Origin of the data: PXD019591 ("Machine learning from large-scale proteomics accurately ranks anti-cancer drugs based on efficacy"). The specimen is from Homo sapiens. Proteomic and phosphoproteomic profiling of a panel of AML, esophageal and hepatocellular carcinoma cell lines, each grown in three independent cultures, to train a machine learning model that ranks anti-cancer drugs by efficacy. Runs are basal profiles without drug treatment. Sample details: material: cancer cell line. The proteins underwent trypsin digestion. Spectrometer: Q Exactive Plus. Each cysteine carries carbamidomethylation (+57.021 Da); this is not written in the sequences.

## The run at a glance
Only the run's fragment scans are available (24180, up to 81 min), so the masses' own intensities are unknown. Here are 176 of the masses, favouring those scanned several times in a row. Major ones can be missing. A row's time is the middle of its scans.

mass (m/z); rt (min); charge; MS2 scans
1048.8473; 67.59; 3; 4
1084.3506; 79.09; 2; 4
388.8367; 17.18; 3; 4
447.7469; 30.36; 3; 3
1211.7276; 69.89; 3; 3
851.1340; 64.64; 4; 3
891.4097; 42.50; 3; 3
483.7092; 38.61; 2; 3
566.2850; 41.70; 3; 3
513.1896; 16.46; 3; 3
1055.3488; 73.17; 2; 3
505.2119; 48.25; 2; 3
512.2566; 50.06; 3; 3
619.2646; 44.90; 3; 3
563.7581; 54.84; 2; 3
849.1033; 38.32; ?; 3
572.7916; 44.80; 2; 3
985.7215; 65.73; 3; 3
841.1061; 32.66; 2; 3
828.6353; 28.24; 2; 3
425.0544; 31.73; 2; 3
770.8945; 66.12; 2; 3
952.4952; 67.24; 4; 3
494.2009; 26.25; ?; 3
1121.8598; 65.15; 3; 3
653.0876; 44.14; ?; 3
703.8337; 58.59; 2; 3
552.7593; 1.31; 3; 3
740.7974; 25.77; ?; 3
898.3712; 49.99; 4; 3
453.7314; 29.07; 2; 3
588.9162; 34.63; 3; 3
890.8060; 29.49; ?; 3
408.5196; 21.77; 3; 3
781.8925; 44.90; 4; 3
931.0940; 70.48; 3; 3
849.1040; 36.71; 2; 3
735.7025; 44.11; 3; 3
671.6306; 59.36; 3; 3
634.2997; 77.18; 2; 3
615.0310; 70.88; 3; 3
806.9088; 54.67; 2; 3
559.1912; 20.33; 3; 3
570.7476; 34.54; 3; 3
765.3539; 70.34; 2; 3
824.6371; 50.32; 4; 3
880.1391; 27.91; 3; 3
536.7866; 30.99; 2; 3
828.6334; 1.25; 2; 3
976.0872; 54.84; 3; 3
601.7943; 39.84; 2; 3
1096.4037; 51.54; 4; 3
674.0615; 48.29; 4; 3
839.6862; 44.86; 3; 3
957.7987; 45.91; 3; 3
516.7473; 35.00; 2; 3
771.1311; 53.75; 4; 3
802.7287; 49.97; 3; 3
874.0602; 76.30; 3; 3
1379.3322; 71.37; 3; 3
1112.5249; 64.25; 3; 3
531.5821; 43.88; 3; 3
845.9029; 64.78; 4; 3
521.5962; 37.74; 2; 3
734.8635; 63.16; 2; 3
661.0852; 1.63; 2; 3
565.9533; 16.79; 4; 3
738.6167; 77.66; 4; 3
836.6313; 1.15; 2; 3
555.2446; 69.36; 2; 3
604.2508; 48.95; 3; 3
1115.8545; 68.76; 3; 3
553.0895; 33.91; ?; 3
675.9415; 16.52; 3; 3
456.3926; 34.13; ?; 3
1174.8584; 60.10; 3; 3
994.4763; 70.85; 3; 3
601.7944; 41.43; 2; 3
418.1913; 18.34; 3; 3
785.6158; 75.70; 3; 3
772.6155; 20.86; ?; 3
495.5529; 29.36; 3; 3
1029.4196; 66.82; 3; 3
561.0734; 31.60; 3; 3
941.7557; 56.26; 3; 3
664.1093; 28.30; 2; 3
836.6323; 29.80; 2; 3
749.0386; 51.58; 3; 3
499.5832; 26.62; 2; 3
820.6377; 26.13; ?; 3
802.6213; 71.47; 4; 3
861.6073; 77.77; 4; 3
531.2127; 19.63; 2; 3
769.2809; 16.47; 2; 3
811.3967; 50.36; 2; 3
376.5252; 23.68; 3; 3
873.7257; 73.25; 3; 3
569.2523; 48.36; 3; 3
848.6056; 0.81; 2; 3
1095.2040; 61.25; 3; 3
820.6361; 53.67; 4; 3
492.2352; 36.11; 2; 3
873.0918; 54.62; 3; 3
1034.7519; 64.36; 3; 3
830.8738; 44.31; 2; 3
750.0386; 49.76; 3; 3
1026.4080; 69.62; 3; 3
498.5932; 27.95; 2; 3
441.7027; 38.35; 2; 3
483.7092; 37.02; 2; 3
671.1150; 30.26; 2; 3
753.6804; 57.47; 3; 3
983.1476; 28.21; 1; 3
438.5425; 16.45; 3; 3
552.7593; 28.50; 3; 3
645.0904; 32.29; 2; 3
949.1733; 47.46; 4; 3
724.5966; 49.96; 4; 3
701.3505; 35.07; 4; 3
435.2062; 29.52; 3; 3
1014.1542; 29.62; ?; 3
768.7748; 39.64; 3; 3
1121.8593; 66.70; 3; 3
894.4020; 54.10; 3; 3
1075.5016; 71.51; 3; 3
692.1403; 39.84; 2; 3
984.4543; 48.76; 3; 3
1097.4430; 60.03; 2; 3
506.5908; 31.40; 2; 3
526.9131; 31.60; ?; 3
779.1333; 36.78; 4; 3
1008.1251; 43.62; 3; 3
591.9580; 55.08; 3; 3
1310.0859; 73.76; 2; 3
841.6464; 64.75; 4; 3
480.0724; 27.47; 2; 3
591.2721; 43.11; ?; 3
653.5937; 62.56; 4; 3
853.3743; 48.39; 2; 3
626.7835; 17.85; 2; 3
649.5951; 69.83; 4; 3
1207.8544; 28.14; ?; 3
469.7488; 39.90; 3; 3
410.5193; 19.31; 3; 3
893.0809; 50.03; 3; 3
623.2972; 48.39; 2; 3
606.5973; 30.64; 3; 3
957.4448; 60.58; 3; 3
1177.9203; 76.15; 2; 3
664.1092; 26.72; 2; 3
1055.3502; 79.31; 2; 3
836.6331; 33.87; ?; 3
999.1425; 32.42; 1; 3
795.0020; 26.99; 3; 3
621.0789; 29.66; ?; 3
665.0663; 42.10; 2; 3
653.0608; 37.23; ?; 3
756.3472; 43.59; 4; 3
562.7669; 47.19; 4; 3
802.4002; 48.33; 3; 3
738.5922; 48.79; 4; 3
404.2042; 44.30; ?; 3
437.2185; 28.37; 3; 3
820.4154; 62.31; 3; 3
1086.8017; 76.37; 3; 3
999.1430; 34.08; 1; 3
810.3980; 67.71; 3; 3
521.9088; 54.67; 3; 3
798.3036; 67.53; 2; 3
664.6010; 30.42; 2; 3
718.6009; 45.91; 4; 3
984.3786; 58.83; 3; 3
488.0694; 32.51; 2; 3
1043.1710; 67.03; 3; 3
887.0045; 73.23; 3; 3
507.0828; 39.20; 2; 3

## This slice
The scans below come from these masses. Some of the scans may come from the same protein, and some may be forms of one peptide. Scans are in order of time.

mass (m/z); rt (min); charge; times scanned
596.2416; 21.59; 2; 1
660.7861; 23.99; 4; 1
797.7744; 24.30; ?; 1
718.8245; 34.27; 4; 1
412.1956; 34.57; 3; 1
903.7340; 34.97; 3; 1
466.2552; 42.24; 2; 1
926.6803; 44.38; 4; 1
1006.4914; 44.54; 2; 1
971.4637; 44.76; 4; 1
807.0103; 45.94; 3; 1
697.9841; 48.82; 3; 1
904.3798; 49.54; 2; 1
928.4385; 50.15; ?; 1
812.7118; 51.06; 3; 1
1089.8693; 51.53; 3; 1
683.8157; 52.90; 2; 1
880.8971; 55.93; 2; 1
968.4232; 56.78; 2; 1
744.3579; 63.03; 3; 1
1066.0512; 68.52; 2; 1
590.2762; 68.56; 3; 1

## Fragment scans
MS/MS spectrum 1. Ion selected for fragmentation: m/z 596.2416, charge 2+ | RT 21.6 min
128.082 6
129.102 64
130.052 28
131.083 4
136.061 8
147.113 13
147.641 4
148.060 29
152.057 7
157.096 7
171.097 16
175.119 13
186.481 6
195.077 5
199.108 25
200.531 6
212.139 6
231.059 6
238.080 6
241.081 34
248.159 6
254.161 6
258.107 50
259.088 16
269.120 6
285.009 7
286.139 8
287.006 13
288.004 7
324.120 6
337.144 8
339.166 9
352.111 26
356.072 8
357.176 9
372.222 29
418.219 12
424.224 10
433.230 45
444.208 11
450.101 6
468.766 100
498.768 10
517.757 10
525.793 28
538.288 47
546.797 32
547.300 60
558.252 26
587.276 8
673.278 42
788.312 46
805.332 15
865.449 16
Leading candidate: TPSASNDDQQE
Confidence: 0.99
Source protein: Small glutamine-rich tetratricopeptide repeat-containing protein alpha (SGTA, O43765)
Fragment matches: 130.052 y1-H2O, 148.060 y1, 199.108 b2, 258.107 y2-H2O, 286.139 b3, 339.166 b4-H2O, 357.176 b4, 444.208 b5, 558.252 b6, 673.278 b7, 788.312 b8

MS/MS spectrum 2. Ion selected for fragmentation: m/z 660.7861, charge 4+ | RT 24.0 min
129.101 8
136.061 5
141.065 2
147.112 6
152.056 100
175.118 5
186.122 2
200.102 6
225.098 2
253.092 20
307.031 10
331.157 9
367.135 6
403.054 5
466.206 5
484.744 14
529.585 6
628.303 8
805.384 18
Leading candidate: DHNVGSPPKS(+79.97)PTHAS(+79.97)PQHTQTEK
Confidence: 0.15
Could also be: DHNVGS(+79.97)PPKSPTHAS(+79.97)PQHTQTEK [0.15]; DHNVGS(+79.97)PPKS(+79.97)PTHASPQHTQTEK [0.15]; another sequence or form [0.55]
The site of the modification is ambiguous.
Source protein: Bridge-like lipid transfer protein family member 3B (BLTP3B, A0JNW5), if the peptide is right
Fragment matches (first sequence): 129.101 y1-H2O, 147.112 y1, 225.098 a2, 253.092 b2, 367.135 b3, 466.206 b4, 484.744 y8++

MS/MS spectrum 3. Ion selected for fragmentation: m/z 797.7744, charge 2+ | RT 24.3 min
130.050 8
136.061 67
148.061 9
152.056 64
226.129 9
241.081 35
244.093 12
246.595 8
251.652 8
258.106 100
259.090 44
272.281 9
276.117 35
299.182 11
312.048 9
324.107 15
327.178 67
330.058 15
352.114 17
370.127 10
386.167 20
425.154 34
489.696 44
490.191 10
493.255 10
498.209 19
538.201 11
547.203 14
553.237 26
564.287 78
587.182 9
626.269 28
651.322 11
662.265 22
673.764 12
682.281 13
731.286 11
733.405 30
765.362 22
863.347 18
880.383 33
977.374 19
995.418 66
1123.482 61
Leading candidate: S(+79.97)RTPS(+79.97)ASNDDQQE
Confidence: 0.65
Could also be: SRT(+79.97)PS(+79.97)ASNDDQQE [0.20]; S(+79.97)RTPSAS(+79.97)NDDQQE [0.10]; SRT(+79.97)PSAS(+79.97)NDDQQE [0.05]
The site of the modification is ambiguous.
Source protein: Small glutamine-rich tetratricopeptide repeat-containing protein alpha (SGTA, O43765)
Fragment matches (first sequence): 130.050 y1-H2O, 148.061 y1, 226.129 b2-H3PO4, 258.106 y2-H2O, 259.090 y2-NH3, 276.117 y2, 324.107 b2, 327.178 b3-H3PO4, 386.167 y3-H2O, 425.154 b3, 489.696 b9-H3PO4++, 547.203 b10-H3PO4++, 587.182 b10-H2O++, 662.265 b6-H3PO4, 863.347 b8-H3PO4

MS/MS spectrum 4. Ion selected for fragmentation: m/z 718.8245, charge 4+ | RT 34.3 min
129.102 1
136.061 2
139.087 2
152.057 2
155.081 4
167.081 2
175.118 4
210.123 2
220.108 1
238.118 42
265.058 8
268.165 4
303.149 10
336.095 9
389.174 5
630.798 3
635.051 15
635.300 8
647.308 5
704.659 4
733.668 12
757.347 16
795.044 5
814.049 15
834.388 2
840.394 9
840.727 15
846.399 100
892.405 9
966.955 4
Leading candidate: S(+79.97)PAPGLASGDRPPSVSSVHSEGDCNRR
Confidence: 0.90
Source protein: Nuclear receptor corepressor 2 (NCOR2, Q9Y618)
Fragment matches: 155.081 PG internal, 167.081 b2-H3PO4, 175.118 y1, 238.118 b3-H3PO4, 265.058 b2, 268.165 PGL internal, 303.149 y4++, 336.095 b3, 389.174 y6++, 635.051 y24++++, 635.300 y24++++ M+1, 647.308 y17+++, 704.659 y19+++, 733.668 y20+++, 757.347 y21+++, 795.044 y22+++, 814.049 y23+++, 846.399 y24+++, 892.405 y16++

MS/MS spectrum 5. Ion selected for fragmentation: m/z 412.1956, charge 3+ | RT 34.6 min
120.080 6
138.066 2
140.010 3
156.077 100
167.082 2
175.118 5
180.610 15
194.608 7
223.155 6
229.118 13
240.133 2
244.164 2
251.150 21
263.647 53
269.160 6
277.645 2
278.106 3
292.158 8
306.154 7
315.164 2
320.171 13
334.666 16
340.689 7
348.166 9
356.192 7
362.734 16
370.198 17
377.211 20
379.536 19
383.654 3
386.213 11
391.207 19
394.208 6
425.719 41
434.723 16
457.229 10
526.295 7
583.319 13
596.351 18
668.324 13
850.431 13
Leading candidate: HLHS(+79.97)PGGLSLH
Confidence: 0.99
Source protein: Homeobox protein unc-4 homolog (UNCX, A6NJT0)
Fragment matches: 138.066 y1-H2O, 156.077 y1, 194.608 b3++, 223.155 a2, 229.118 b4-H3PO4++, 251.150 b2, 269.160 y2, 277.645 b5-H3PO4++, 278.106 b4++, 306.154 b6-H3PO4++, 315.164 GGLS internal, 334.666 b7-H3PO4++, 340.689 y7++, 356.192 y3, 370.198 b3-H2O, 379.536 precursor-H3PO4+++, 383.654 b7++, 391.207 b8-H3PO4++, 434.723 b9-H3PO4++, 457.229 b4-H3PO4, 526.295 y5, 583.319 y6, 668.324 b7-H3PO4

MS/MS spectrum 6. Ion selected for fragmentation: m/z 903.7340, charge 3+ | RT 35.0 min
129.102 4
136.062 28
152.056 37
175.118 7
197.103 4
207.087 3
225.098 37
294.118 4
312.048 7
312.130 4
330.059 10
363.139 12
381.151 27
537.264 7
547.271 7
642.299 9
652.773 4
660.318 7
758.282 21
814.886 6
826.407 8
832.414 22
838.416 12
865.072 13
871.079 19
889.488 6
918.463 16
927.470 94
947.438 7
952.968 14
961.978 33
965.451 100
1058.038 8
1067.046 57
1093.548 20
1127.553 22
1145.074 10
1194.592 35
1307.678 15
Leading candidate: HSSS(+79.97)PLS(+79.97)PGGPTHLTKPTTTSSSER
Confidence: 0.80
Could also be: HSS(+79.97)SPLS(+79.97)PGGPTHLTKPTTTSSSER [0.05]; another sequence or form [0.15]
The site of the modification is ambiguous.
Source protein: Nuclear receptor corepressor 2 (NCOR2, Q9Y618)
Fragment matches (first sequence): 175.118 y1, 197.103 a2, 207.087 b2-H2O, 225.098 b2, 294.118 b3-H2O, 312.130 b3, 381.151 b4-H3PO4, 547.271 y10++, 652.773 b13-H3PO4++, 758.282 b7-H3PO4, 871.079 precursor-H3PO4+++, 918.463 y18-H2O++, 927.470 y18++, 947.438 y9-H2O, 961.978 y19-H3PO4++, 965.451 y9, 1067.046 y21-H3PO4++, 1093.548 y10, 1194.592 y11, 1307.678 y12

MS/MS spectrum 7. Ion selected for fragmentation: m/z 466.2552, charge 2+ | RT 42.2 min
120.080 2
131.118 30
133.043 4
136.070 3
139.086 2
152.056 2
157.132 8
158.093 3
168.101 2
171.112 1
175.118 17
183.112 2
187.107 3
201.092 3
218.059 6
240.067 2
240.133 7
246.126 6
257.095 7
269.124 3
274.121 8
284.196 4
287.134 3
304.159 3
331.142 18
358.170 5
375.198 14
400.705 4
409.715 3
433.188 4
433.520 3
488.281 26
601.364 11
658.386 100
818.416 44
Leading candidate: ICLEQLR
Confidence: 0.45
Could also be: LCGNRRR [0.05]; another sequence or form [0.50]
More than one sequence is compatible with the scan.
Fragment matches (first sequence): 133.043 imm. C(cam), 158.093 y1-NH3, 175.118 y1, 246.126 a2, 274.121 b2, 400.705 y6-H2O++, 409.715 y6++, 658.386 y5, 818.416 y6

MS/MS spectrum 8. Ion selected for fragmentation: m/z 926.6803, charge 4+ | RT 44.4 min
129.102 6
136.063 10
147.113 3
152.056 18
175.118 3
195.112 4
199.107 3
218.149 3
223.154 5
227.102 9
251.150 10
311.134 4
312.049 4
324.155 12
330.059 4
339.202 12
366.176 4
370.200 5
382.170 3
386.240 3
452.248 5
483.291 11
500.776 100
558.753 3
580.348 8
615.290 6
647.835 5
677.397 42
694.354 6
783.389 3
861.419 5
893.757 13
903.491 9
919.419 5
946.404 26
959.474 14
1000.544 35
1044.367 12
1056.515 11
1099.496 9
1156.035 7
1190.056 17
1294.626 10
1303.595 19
Leading candidate: HLHSPGGLSLHSAPSSDSDSGGGGLS(+79.97)PEPPEPPPPAAK
Confidence: 0.85
Could also be: another sequence or form [0.15]
Source protein: Homeobox protein unc-4 homolog (UNCX, A6NJT0)
Fragment matches: 129.102 y1-H2O, 147.113 y1, 195.112 PP internal, 199.107 PE-CO internal, 218.149 y2, 223.154 a2, 227.102 PE internal, 251.150 b2, 324.155 PEP internal, 339.202 y7++, 370.200 b3-H2O, 386.240 y4, 452.248 y9++, 483.291 y5, 500.776 y10++, 580.348 y6, 647.835 b13++, 677.397 y7, 783.389 b16++, 903.491 y9, 1000.544 y10, 1099.496 b24++, 1156.035 b25++, 1303.595 b28-H3PO4++

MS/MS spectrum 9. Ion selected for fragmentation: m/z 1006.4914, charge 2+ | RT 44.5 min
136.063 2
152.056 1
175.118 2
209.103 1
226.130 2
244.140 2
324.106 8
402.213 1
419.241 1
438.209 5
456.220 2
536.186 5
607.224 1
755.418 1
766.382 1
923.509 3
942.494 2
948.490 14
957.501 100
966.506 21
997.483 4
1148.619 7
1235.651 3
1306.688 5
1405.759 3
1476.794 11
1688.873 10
Leading candidate: RS(+79.97)PDAVASPGAPAPAPAPFR
Confidence: 0.99
Source protein: Homeobox protein unc-4 homolog (UNCX, A6NJT0)
Fragment matches: 175.118 y1, 226.130 b2-H3PO4, 324.106 b2, 402.213 y3-NH3, 419.241 y3, 438.209 b4-H3PO4, 536.186 b4, 607.224 b5, 755.418 y7, 766.382 b8-H3PO4, 923.509 y9, 957.501 precursor-H3PO4++, 997.483 precursor-H2O++, 1148.619 y12, 1235.651 y13, 1306.688 y14, 1405.759 y15, 1476.794 y16, 1688.873 y18

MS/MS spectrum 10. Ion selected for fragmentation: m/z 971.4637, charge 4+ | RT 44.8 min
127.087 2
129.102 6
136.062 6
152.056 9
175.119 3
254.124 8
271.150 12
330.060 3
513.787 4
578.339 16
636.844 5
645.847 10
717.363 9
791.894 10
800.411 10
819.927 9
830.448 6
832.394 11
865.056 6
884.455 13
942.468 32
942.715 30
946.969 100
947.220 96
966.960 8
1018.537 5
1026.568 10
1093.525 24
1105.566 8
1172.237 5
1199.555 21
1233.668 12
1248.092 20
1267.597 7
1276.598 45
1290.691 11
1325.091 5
Leading candidate: NRPPLPAGTNSKGPPDFSS(+79.97)DEEREPTPVLGSGAAAAGR
Confidence: 0.45
Could also be: NRPPLPAGTNSKGPPDFS(+79.97)SDEEREPTPVLGSGAAAAGR [0.40]; another sequence or form [0.15]
The site of the modification is ambiguous.
Source protein: Lamina-associated polypeptide 2, isoforms beta/gamma (TMPO, P42167)
Fragment matches (first sequence): 175.119 y1, 254.124 b2-NH3, 271.150 b2, 513.787 y12++, 578.339 b5, 636.844 b13-H2O++, 645.847 b13++, 717.363 y9, 791.894 b16-NH3++, 800.411 b16++, 819.927 y17++, 830.448 y10, 865.056 y25+++, 884.455 y18++, 946.969 precursor-H3PO4++++, 947.220 precursor-H3PO4++++ M+1, 966.960 precursor-H2O++++, 1018.537 b10, 1026.568 y12, 1093.525 y22-H3PO4++, 1105.566 b11, 1199.555 y24-H3PO4++, 1233.668 b12, 1248.092 y25-H3PO4++, 1276.598 y26-H3PO4++, 1290.691 b13

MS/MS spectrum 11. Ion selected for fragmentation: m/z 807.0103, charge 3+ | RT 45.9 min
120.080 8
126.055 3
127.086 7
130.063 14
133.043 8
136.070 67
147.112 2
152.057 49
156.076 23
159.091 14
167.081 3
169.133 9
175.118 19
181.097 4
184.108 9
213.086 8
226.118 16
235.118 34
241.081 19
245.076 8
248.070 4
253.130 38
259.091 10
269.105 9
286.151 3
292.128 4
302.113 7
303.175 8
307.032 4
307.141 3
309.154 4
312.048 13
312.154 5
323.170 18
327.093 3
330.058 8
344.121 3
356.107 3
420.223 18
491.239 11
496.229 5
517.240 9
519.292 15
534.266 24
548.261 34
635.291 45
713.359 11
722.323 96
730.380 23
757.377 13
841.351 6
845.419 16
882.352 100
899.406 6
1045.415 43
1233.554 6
Leading candidate: NPPPQPVDWNNDYCSSGGMQR
Confidence: 0.99
Source protein: Thymocyte selection-associated high mobility group box protein TOX (TOX, O94900)
Fragment matches: 133.043 imm. C(cam), 159.091 imm. W, 175.118 y1, 184.108 a2, 226.118 PQ internal, 248.070 CS internal, 286.151 y2-NH3, 292.128 b3-NH3, 302.113 DW internal, 303.175 y2, 309.154 b3, 312.154 PVD internal, 323.170 PPQ internal, 344.121 NND internal, 420.223 PPPQ internal, 491.239 y4, 517.240 b5-NH3, 519.292 PPQPV internal, 534.266 b5, 548.261 y5, 635.291 y6, 713.359 b7-NH3, 722.323 y7, 730.380 b7, 845.419 b8, 882.352 y8, 1045.415 y9

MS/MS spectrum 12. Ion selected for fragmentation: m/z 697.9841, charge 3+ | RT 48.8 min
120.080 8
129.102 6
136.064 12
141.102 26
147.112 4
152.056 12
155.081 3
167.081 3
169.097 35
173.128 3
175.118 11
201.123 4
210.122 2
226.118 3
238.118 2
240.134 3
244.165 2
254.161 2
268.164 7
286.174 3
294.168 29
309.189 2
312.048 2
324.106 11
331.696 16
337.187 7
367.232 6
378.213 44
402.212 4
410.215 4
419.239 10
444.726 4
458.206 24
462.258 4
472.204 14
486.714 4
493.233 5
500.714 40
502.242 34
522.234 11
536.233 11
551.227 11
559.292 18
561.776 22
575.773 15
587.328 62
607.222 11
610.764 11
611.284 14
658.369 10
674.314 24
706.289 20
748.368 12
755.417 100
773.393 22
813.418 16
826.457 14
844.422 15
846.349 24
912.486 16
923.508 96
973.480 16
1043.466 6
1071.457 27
Against scan 9, the neutral mass is about 79.96 Da heavier. The peaks in common include that scan's b2, b5, y1, y3, y7 and y9.
Leading candidate: RS(+79.97)PDAVAS(+79.97)PGAPAPAPAPFR
Confidence: 0.99
Source protein: Homeobox protein unc-4 homolog (UNCX, A6NJT0)
Fragment matches: 120.080 imm. F, 141.102 AP-CO internal, 155.081 PG internal, 169.097 AP internal, 175.118 y1, 210.122 y3++, 226.118 PGA internal, 240.134 APA internal, 294.168 y5++, 324.106 b2, 337.187 APAP internal, 378.213 y7++, 402.212 y3-NH3, 419.239 y3, 462.258 y9++, 472.204 b9-H3PO4++, 500.714 b10-H3PO4++, 536.233 b11-H3PO4++, 587.328 y5, 607.222 b5, 658.369 y6, 706.289 b6, 755.417 y7, 826.457 y8, 846.349 b8-H3PO4, 923.508 y9, 1071.457 b11-H3PO4

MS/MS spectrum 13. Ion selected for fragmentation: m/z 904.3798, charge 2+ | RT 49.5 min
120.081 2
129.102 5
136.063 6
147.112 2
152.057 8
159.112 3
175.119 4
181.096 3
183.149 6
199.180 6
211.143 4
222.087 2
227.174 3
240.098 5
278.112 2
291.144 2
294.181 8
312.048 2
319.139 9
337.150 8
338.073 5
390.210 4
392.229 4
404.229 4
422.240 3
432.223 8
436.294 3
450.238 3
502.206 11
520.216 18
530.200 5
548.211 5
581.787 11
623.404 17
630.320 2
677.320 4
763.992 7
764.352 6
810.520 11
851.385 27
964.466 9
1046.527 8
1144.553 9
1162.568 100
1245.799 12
Leading candidate: S(+79.97)ST(+79.97)PLPTISSSAENTR
Confidence: 0.45
Could also be: SS(+79.97)T(+79.97)PLPTISSSAENTR [0.40]; S(+79.97)S(+79.97)TPLPTISSSAENTR [0.10]
The site of the modification is ambiguous.
Source protein: Lamina-associated polypeptide 2, isoforms beta/gamma (TMPO, P42167)
Fragment matches (first sequence): 175.119 y1, 183.149 PL-CO internal, 211.143 PL internal, 338.073 b3-H3PO4, 390.210 y3, 548.211 b5-H3PO4, 581.787 y11++, 677.320 y6, 764.352 y7, 851.385 y8, 964.466 y9, 1144.553 y11-H2O, 1162.568 y11

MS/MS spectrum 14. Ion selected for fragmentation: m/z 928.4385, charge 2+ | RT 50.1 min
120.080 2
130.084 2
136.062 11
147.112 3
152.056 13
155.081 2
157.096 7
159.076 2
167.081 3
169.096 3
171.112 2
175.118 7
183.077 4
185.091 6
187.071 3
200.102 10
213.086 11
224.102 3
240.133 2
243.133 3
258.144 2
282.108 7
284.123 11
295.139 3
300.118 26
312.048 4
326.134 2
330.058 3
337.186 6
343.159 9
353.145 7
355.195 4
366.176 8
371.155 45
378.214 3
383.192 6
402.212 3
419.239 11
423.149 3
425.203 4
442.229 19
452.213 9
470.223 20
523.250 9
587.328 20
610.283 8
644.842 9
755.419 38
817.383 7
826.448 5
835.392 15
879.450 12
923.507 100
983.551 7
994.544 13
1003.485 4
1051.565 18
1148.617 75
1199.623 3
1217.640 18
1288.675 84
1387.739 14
Compared with scan 9, this peptide measures about 156.11 Da lighter. Shared peaks include scan 9's y1, y3, y7, y9 and y12.
Leading candidate: SPDAVAS(+79.97)PGAPAPAPAPFR
Confidence: 0.99
Source protein: Homeobox protein unc-4 homolog (UNCX, A6NJT0)
Fragment matches: 120.080 imm. F, 155.081 PG internal, 157.096 a2, 159.076 DA-CO internal, 167.081 b2-H2O, 169.096 AP internal, 171.112 AV internal, 175.118 y1, 185.091 b2, 187.071 DA internal, 213.086 PD internal, 240.133 APA internal, 282.108 b3-H2O, 284.123 PDA internal, 300.118 b3, 337.186 APAP internal, 343.159 a4, 353.145 b4-H2O, 371.155 b4, 383.192 PDAV internal, 402.212 y3-NH3, 419.239 y3, 442.229 a5, 452.213 b5-H2O, 470.223 b5, 523.250 b6-H2O, 587.328 y5, 610.283 b7-H3PO4, 644.842 y14-H3PO4++, 755.419 y7, 826.448 y8, 835.392 b10-H3PO4, 879.450 precursor-H3PO4++, 923.507 y9, 994.544 y10, 1003.485 b12-H3PO4, 1051.565 y11, 1148.617 y12, 1217.640 y13-H3PO4, 1288.675 y14-H3PO4, 1387.739 y15-H3PO4

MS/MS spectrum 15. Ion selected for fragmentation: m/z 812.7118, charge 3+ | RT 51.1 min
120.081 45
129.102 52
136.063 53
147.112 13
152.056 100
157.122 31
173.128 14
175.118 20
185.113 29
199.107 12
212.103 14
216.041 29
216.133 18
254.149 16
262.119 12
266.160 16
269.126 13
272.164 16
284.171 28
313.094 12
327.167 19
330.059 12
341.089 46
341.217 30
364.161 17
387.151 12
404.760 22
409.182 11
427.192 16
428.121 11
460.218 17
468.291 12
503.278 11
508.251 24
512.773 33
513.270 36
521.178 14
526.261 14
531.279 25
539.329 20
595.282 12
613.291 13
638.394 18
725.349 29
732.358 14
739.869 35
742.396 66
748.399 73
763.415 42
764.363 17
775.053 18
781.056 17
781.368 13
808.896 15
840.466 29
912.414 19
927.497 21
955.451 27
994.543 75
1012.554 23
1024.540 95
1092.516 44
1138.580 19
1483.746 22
Leading candidate: GGPGSAVSPY(+79.97)PTFNPSSDVAALHK
Confidence: 0.90
Source protein: Annexin A1 (ANXA1, P04083)
Fragment matches: 120.081 imm. F, 129.102 y1-H2O, 147.112 y1, 212.103 b3, 216.041 imm. Y(ph), 266.160 y2-H2O, 269.126 b4, 284.171 y2, 387.151 PSSD internal, 409.182 b6-H2O, 427.192 b6, 428.121 SPY(+79.97) internal, 460.218 PTFN internal, 468.291 y4, 508.251 b7-H2O, 512.773 y10++, 526.261 b7, 539.329 y5, 595.282 b8-H2O, 613.291 b8, 638.394 y6, 912.414 y16++, 927.497 y9, 1024.540 y10, 1138.580 y11, 1483.746 y14

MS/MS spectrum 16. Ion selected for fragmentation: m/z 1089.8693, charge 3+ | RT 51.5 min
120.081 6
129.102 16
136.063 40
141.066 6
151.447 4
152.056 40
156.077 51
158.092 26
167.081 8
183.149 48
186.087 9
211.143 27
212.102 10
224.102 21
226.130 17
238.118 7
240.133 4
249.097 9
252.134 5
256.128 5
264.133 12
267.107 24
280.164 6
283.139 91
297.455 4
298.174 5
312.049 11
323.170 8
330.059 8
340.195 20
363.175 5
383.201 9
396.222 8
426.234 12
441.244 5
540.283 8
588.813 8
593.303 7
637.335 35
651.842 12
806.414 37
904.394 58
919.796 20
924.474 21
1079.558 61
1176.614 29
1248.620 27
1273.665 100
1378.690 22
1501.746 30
Leading candidate: NAPLPSLQNGPNTPNKPSS(+79.97)PPPPQQFVVQH
Confidence: 0.50
Could also be: NAPLPSLQNGPNT(+79.97)PNKPSSPPPPQQFVVQH [0.20]; NAPLPSLQNGPNTPNKPS(+79.97)SPPPPQQFVVQH [0.15]; NAPLPS(+79.97)LQNGPNTPNKPSSPPPPQQFVVQH [0.05]
The site of the modification is ambiguous.
Source protein: Myocardin-related transcription factor B (MRTFB, Q9ULH7)
Fragment matches (first sequence): 120.081 imm. F, 156.077 y1, 158.092 a2, 183.149 PL-CO internal, 186.087 b2, 211.143 PL internal, 212.102 PN internal, 267.107 y2-NH3, 280.164 LPS-H2O internal, 283.139 b3, 298.174 LPS internal, 323.170 PPQ internal, 340.195 PNK internal, 383.201 y3, 396.222 b4, 426.234 PSLQ internal, 441.244 TPNK internal, 540.283 y9++, 588.813 y10++, 637.335 y11++, 1079.558 y9, 1176.614 y10, 1273.665 y11

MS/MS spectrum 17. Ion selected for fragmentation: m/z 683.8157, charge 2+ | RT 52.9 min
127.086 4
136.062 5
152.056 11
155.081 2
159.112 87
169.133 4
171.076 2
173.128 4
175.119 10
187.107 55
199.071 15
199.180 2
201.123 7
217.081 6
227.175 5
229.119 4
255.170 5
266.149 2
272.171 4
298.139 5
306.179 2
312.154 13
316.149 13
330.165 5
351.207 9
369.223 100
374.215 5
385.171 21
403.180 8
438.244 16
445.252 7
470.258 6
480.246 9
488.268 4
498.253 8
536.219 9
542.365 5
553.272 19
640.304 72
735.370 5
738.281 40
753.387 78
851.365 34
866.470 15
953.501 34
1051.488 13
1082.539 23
Leading candidate: SVESLLSDS(+79.97)PPR
Confidence: 0.99
Source protein: Homeobox protein unc-4 homolog (UNCX, A6NJT0)
Fragment matches: 159.112 a2, 173.128 SL-CO internal, 175.119 y1, 187.107 b2, 199.071 ES-H2O internal, 199.180 LL-CO internal, 201.123 SL internal, 217.081 ES internal, 227.175 LL internal, 229.119 VE internal, 272.171 y2, 298.139 b3-H2O, 312.154 ESL-H2O internal, 316.149 b3, 330.165 ESL internal, 369.223 y3, 385.171 b4-H2O, 403.180 b4, 438.244 y4-H3PO4, 498.253 b5-H2O, 536.219 y4, 553.272 y5-H3PO4, 640.304 y11++, 738.281 y6, 753.387 y7-H3PO4, 851.365 y7, 866.470 y8-H3PO4, 953.501 y9-H3PO4, 1051.488 y9, 1082.539 y10-H3PO4

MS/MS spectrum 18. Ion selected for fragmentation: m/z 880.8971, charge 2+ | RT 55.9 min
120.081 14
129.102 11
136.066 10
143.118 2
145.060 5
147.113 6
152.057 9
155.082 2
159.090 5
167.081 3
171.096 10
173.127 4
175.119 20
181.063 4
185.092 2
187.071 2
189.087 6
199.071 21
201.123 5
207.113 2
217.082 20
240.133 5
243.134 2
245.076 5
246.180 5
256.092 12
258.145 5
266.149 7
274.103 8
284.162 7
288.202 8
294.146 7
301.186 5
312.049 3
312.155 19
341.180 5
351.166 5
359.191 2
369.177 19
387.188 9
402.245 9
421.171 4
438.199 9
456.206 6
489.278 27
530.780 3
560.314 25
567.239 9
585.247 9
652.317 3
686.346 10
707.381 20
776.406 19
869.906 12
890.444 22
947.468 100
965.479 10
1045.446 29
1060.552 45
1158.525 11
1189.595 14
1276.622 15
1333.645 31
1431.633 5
Leading candidate: ESIGSELGNS(+79.97)FASNIR
Confidence: 0.99
Source protein: Zinc finger MYM-type protein 4 (ZMYM4, Q5VZL5)
Fragment matches: 120.081 imm. F, 145.060 GS internal, 173.127 SI-CO internal, 175.119 y1, 189.087 a2, 199.071 b2-H2O, 201.123 SI internal, 217.082 b2, 240.133 SIG-H2O internal, 243.134 EL internal, 256.092 GSE-H2O internal, 258.145 SIG internal, 274.103 GSE internal, 288.202 y2, 312.155 b3-H2O, 359.191 a4, 369.177 b4-H2O, 387.188 b4, 402.245 y3, 456.206 b5-H2O, 489.278 y4, 530.780 y10-H3PO4++, 560.314 y5, 585.247 b6-H2O, 707.381 y6, 776.406 y7-H3PO4, 890.444 y8-H3PO4, 947.468 y9-H3PO4, 1045.446 y9, 1060.552 y10-H3PO4, 1158.525 y10, 1189.595 y11-H3PO4, 1276.622 y12-H3PO4, 1333.645 y13-H3PO4, 1431.633 y13

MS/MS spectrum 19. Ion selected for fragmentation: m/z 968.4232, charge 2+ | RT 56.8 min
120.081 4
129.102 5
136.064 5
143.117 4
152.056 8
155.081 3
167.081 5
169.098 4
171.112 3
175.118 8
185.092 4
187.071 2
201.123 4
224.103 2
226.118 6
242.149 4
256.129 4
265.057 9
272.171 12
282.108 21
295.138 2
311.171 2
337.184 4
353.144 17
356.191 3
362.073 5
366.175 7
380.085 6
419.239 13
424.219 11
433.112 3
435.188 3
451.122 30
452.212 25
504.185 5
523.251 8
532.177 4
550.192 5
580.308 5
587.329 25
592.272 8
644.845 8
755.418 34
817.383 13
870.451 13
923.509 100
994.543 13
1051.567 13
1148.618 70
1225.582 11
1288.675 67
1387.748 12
Compared with scan 14, this peptide measures about 79.97 Da heavier. The peaks in common include that scan's y1, y3, y5, y7, y9, y10, y11 and y12. Shifted by that mass: scan 14's b2 to 265.057, b3 to 380.085, b4 to 451.122, b5 to 550.192.
Leading candidate: S(+79.97)PDAVAS(+79.97)PGAPAPAPAPFR
Confidence: 0.99
Source protein: Homeobox protein unc-4 homolog (UNCX, A6NJT0)
Fragment matches: 120.081 imm. F, 143.117 AV-CO internal, 155.081 PG internal, 167.081 b2-H3PO4, 169.098 AP internal, 171.112 AV internal, 175.118 y1, 187.071 DA internal, 226.118 PGA internal, 242.149 AVA internal, 265.057 b2, 282.108 b3-H3PO4, 337.184 APAP internal, 353.144 b4-H3PO4, 362.073 b3-H2O, 380.085 b3, 419.239 y3, 433.112 b4-H2O, 451.122 b4, 452.212 b5-H3PO4, 523.251 b6-H3PO4, 532.177 b5-H2O, 550.192 b5, 587.329 y5, 644.845 y14-H3PO4++, 755.418 y7, 923.509 y9, 994.543 y10, 1051.567 y11, 1148.618 y12, 1288.675 y14-H3PO4, 1387.748 y15-H3PO4

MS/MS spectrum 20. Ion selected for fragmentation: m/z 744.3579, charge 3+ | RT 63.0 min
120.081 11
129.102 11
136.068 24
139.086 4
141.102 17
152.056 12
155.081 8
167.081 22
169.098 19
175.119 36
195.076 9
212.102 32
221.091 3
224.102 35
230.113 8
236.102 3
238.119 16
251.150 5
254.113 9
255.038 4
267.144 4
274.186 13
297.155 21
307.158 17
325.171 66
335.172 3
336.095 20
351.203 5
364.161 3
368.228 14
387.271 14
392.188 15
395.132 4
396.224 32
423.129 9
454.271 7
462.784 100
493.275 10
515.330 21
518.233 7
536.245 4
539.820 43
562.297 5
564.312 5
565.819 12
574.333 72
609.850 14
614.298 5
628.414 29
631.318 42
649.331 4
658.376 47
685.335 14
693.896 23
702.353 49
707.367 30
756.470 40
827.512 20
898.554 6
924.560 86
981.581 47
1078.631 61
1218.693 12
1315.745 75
Leading candidate: SS(+79.97)PAPNLAPAS(+79.97)PGPAQLQLVR
Confidence: 0.85
Could also be: S(+79.97)SPAPNLAPAS(+79.97)PGPAQLQLVR [0.15]
The site of the modification is ambiguous.
Source protein: KN motif and ankyrin repeat domain-containing protein 3 (KANK3, Q6NY19)
Fragment matches (first sequence): 141.102 PA-CO internal, 155.081 PG internal, 169.098 PA internal, 175.119 y1, 212.102 PN internal, 254.113 b3-H3PO4, 255.038 b2, 274.186 y2, 297.155 PAQ internal, 336.095 S(+79.97)PA internal, 387.271 y3, 395.132 a4, 396.224 APNL internal, 423.129 b4, 454.271 y8-NH3++, 462.784 y8++, 493.275 PAPNL internal, 515.330 y4, 536.245 b6-H3PO4, 539.820 y10++, 564.312 PAPNLA internal, 574.333 y11-H3PO4++, 609.850 y12-H3PO4++, 628.414 y5, 649.331 b7-H3PO4, 658.376 y13-H3PO4++, 693.896 y14-H3PO4++, 707.367 y13++, 756.470 y6, 827.512 y7, 924.560 y8, 981.581 y9, 1078.631 y10, 1218.693 y12-H3PO4, 1315.745 y13-H3PO4

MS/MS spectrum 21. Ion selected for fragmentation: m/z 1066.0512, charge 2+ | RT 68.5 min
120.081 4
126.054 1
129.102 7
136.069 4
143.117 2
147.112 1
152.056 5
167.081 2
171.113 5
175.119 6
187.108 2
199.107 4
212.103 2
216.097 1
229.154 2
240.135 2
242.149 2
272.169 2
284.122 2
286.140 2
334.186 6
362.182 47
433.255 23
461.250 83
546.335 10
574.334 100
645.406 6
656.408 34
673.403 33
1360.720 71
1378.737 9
Leading candidate: (-17.03)-QLHVLVPQS(+79.97)PPTDLPGLTR
Confidence: 0.70
Could also be: (-17.03)-QLHVLVPQSPPT(+79.97)DLPGLTR [0.20]
The site of the modification is ambiguous.
Source protein: Mediator of RNA polymerase II transcription subunit 26 (MED26, O95402)
Fragment matches (first sequence): 143.117 GL-CO internal, 171.113 GL internal, 175.119 y1, 199.107 PT internal, 334.186 a3, 362.182 b3, 433.255 a4, 461.250 b4, 574.334 b5, 645.406 a6, 656.408 y6, 673.403 b6, 1360.720 y13-H3PO4

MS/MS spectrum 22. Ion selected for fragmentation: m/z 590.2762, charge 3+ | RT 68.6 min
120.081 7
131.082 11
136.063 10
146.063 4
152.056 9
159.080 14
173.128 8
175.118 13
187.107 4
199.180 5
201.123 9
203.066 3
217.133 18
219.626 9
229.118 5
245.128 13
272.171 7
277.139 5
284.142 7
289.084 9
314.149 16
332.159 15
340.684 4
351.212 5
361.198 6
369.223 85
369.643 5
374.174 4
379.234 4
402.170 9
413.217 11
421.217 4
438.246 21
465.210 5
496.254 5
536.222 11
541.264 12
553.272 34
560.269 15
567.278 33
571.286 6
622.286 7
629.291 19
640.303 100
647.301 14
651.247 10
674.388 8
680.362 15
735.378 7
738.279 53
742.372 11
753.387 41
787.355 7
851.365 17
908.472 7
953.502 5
Compared with scan 17, the neutral mass is about 402.19 Da heavier. Shared peaks include that scan's y1, y2, y3, y4, y6, y7 and y11++.
Leading candidate: ASPFSVESLLSDS(+79.97)PPR
Confidence: 0.99
Source protein: Homeobox protein unc-4 homolog (UNCX, A6NJT0)
Fragment matches: 120.081 imm. F, 131.082 a2, 173.128 SL-CO internal, 175.118 y1, 187.107 SV internal, 201.123 SL internal, 203.066 SD internal, 217.133 PF-CO internal, 219.626 y4-H3PO4++, 229.118 VE internal, 245.128 PF internal, 272.171 y2, 277.139 y5-H3PO4++, 314.149 SPF-H2O internal, 332.159 SPF internal, 351.212 y3-H2O, 369.223 y3, 369.643 y6++, 438.246 y4-H3PO4, 536.222 y4, 553.272 y5-H3PO4, 560.269 PFSVE internal, 571.286 b6-H2O, 640.303 y11++, 647.301 PFSVES internal, 651.247 y5, 738.279 y6, 753.387 y7-H3PO4, 787.355 b8-H2O, 851.365 y7, 953.502 y9-H3PO4

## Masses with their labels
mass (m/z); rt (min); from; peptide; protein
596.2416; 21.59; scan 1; TPSASNDDQQE; SGTA
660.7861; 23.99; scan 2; DHNVGSPPKS(+79.97)PTHAS(+79.97)PQHTQTEK (only a guess); BLTP3B, if the peptide is right
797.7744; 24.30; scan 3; S(+79.97)RTPS(+79.97)ASNDDQQE (site uncertain); SGTA
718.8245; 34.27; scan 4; S(+79.97)PAPGLASGDRPPSVSSVHSEGDCNRR; NCOR2
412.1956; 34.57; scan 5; HLHS(+79.97)PGGLSLH; UNCX
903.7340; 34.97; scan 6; HSSS(+79.97)PLS(+79.97)PGGPTHLTKPTTTSSSER (site uncertain); NCOR2
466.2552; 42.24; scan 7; ICLEQLR (only a guess); -
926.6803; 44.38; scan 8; HLHSPGGLSLHSAPSSDSDSGGGGLS(+79.97)PEPPEPPPPAAK; UNCX
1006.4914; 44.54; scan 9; RS(+79.97)PDAVASPGAPAPAPAPFR; UNCX
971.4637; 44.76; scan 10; NRPPLPAGTNSKGPPDFSS(+79.97)DEEREPTPVLGSGAAAAGR (site uncertain); TMPO
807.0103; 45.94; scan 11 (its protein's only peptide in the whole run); NPPPQPVDWNNDYCSSGGMQR; TOX (rests on one peptide)
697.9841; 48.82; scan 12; RS(+79.97)PDAVAS(+79.97)PGAPAPAPAPFR; UNCX
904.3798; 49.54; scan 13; S(+79.97)ST(+79.97)PLPTISSSAENTR (site uncertain); TMPO
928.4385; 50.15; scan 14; SPDAVAS(+79.97)PGAPAPAPAPFR; UNCX
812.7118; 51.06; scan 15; GGPGSAVSPY(+79.97)PTFNPSSDVAALHK; ANXA1
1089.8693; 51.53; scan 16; NAPLPSLQNGPNTPNKPSS(+79.97)PPPPQQFVVQH (site uncertain); MRTFB
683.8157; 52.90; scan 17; SVESLLSDS(+79.97)PPR; UNCX
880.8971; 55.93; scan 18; ESIGSELGNS(+79.97)FASNIR; ZMYM4
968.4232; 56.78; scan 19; S(+79.97)PDAVAS(+79.97)PGAPAPAPAPFR; UNCX
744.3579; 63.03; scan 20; SS(+79.97)PAPNLAPAS(+79.97)PGPAQLQLVR (site uncertain); KANK3
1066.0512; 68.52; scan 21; (-17.03)-QLHVLVPQS(+79.97)PPTDLPGLTR (site uncertain); MED26
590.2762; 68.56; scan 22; ASPFSVESLLSDS(+79.97)PPR; UNCX

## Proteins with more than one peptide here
- Scans 1 and 3: 2 peptides of Small glutamine-rich tetratricopeptide repeat-containing protein alpha (SGTA, O43765). These scans cover residues 301-313 of its 313 residues.
- Scans 4 and 6: 2 peptides of Nuclear receptor corepressor 2 (NCOR2, Q9Y618). These scans cover residues 1772-1796 and 2413-2439 of its 2514 residues.
- Scans 5, 8, 9, 12, 14, 17, 19 and 22: 6 peptides of Homeobox protein unc-4 homolog (UNCX, A6NJT0). These scans cover residues 218-255, 329-344 and 442-461 of its 531 residues.
- Scans 10 and 13: 2 peptides of Lamina-associated polypeptide 2, isoforms beta/gamma (TMPO, P42167). These scans cover residues 49-86 and 158-173 of its 454 residues.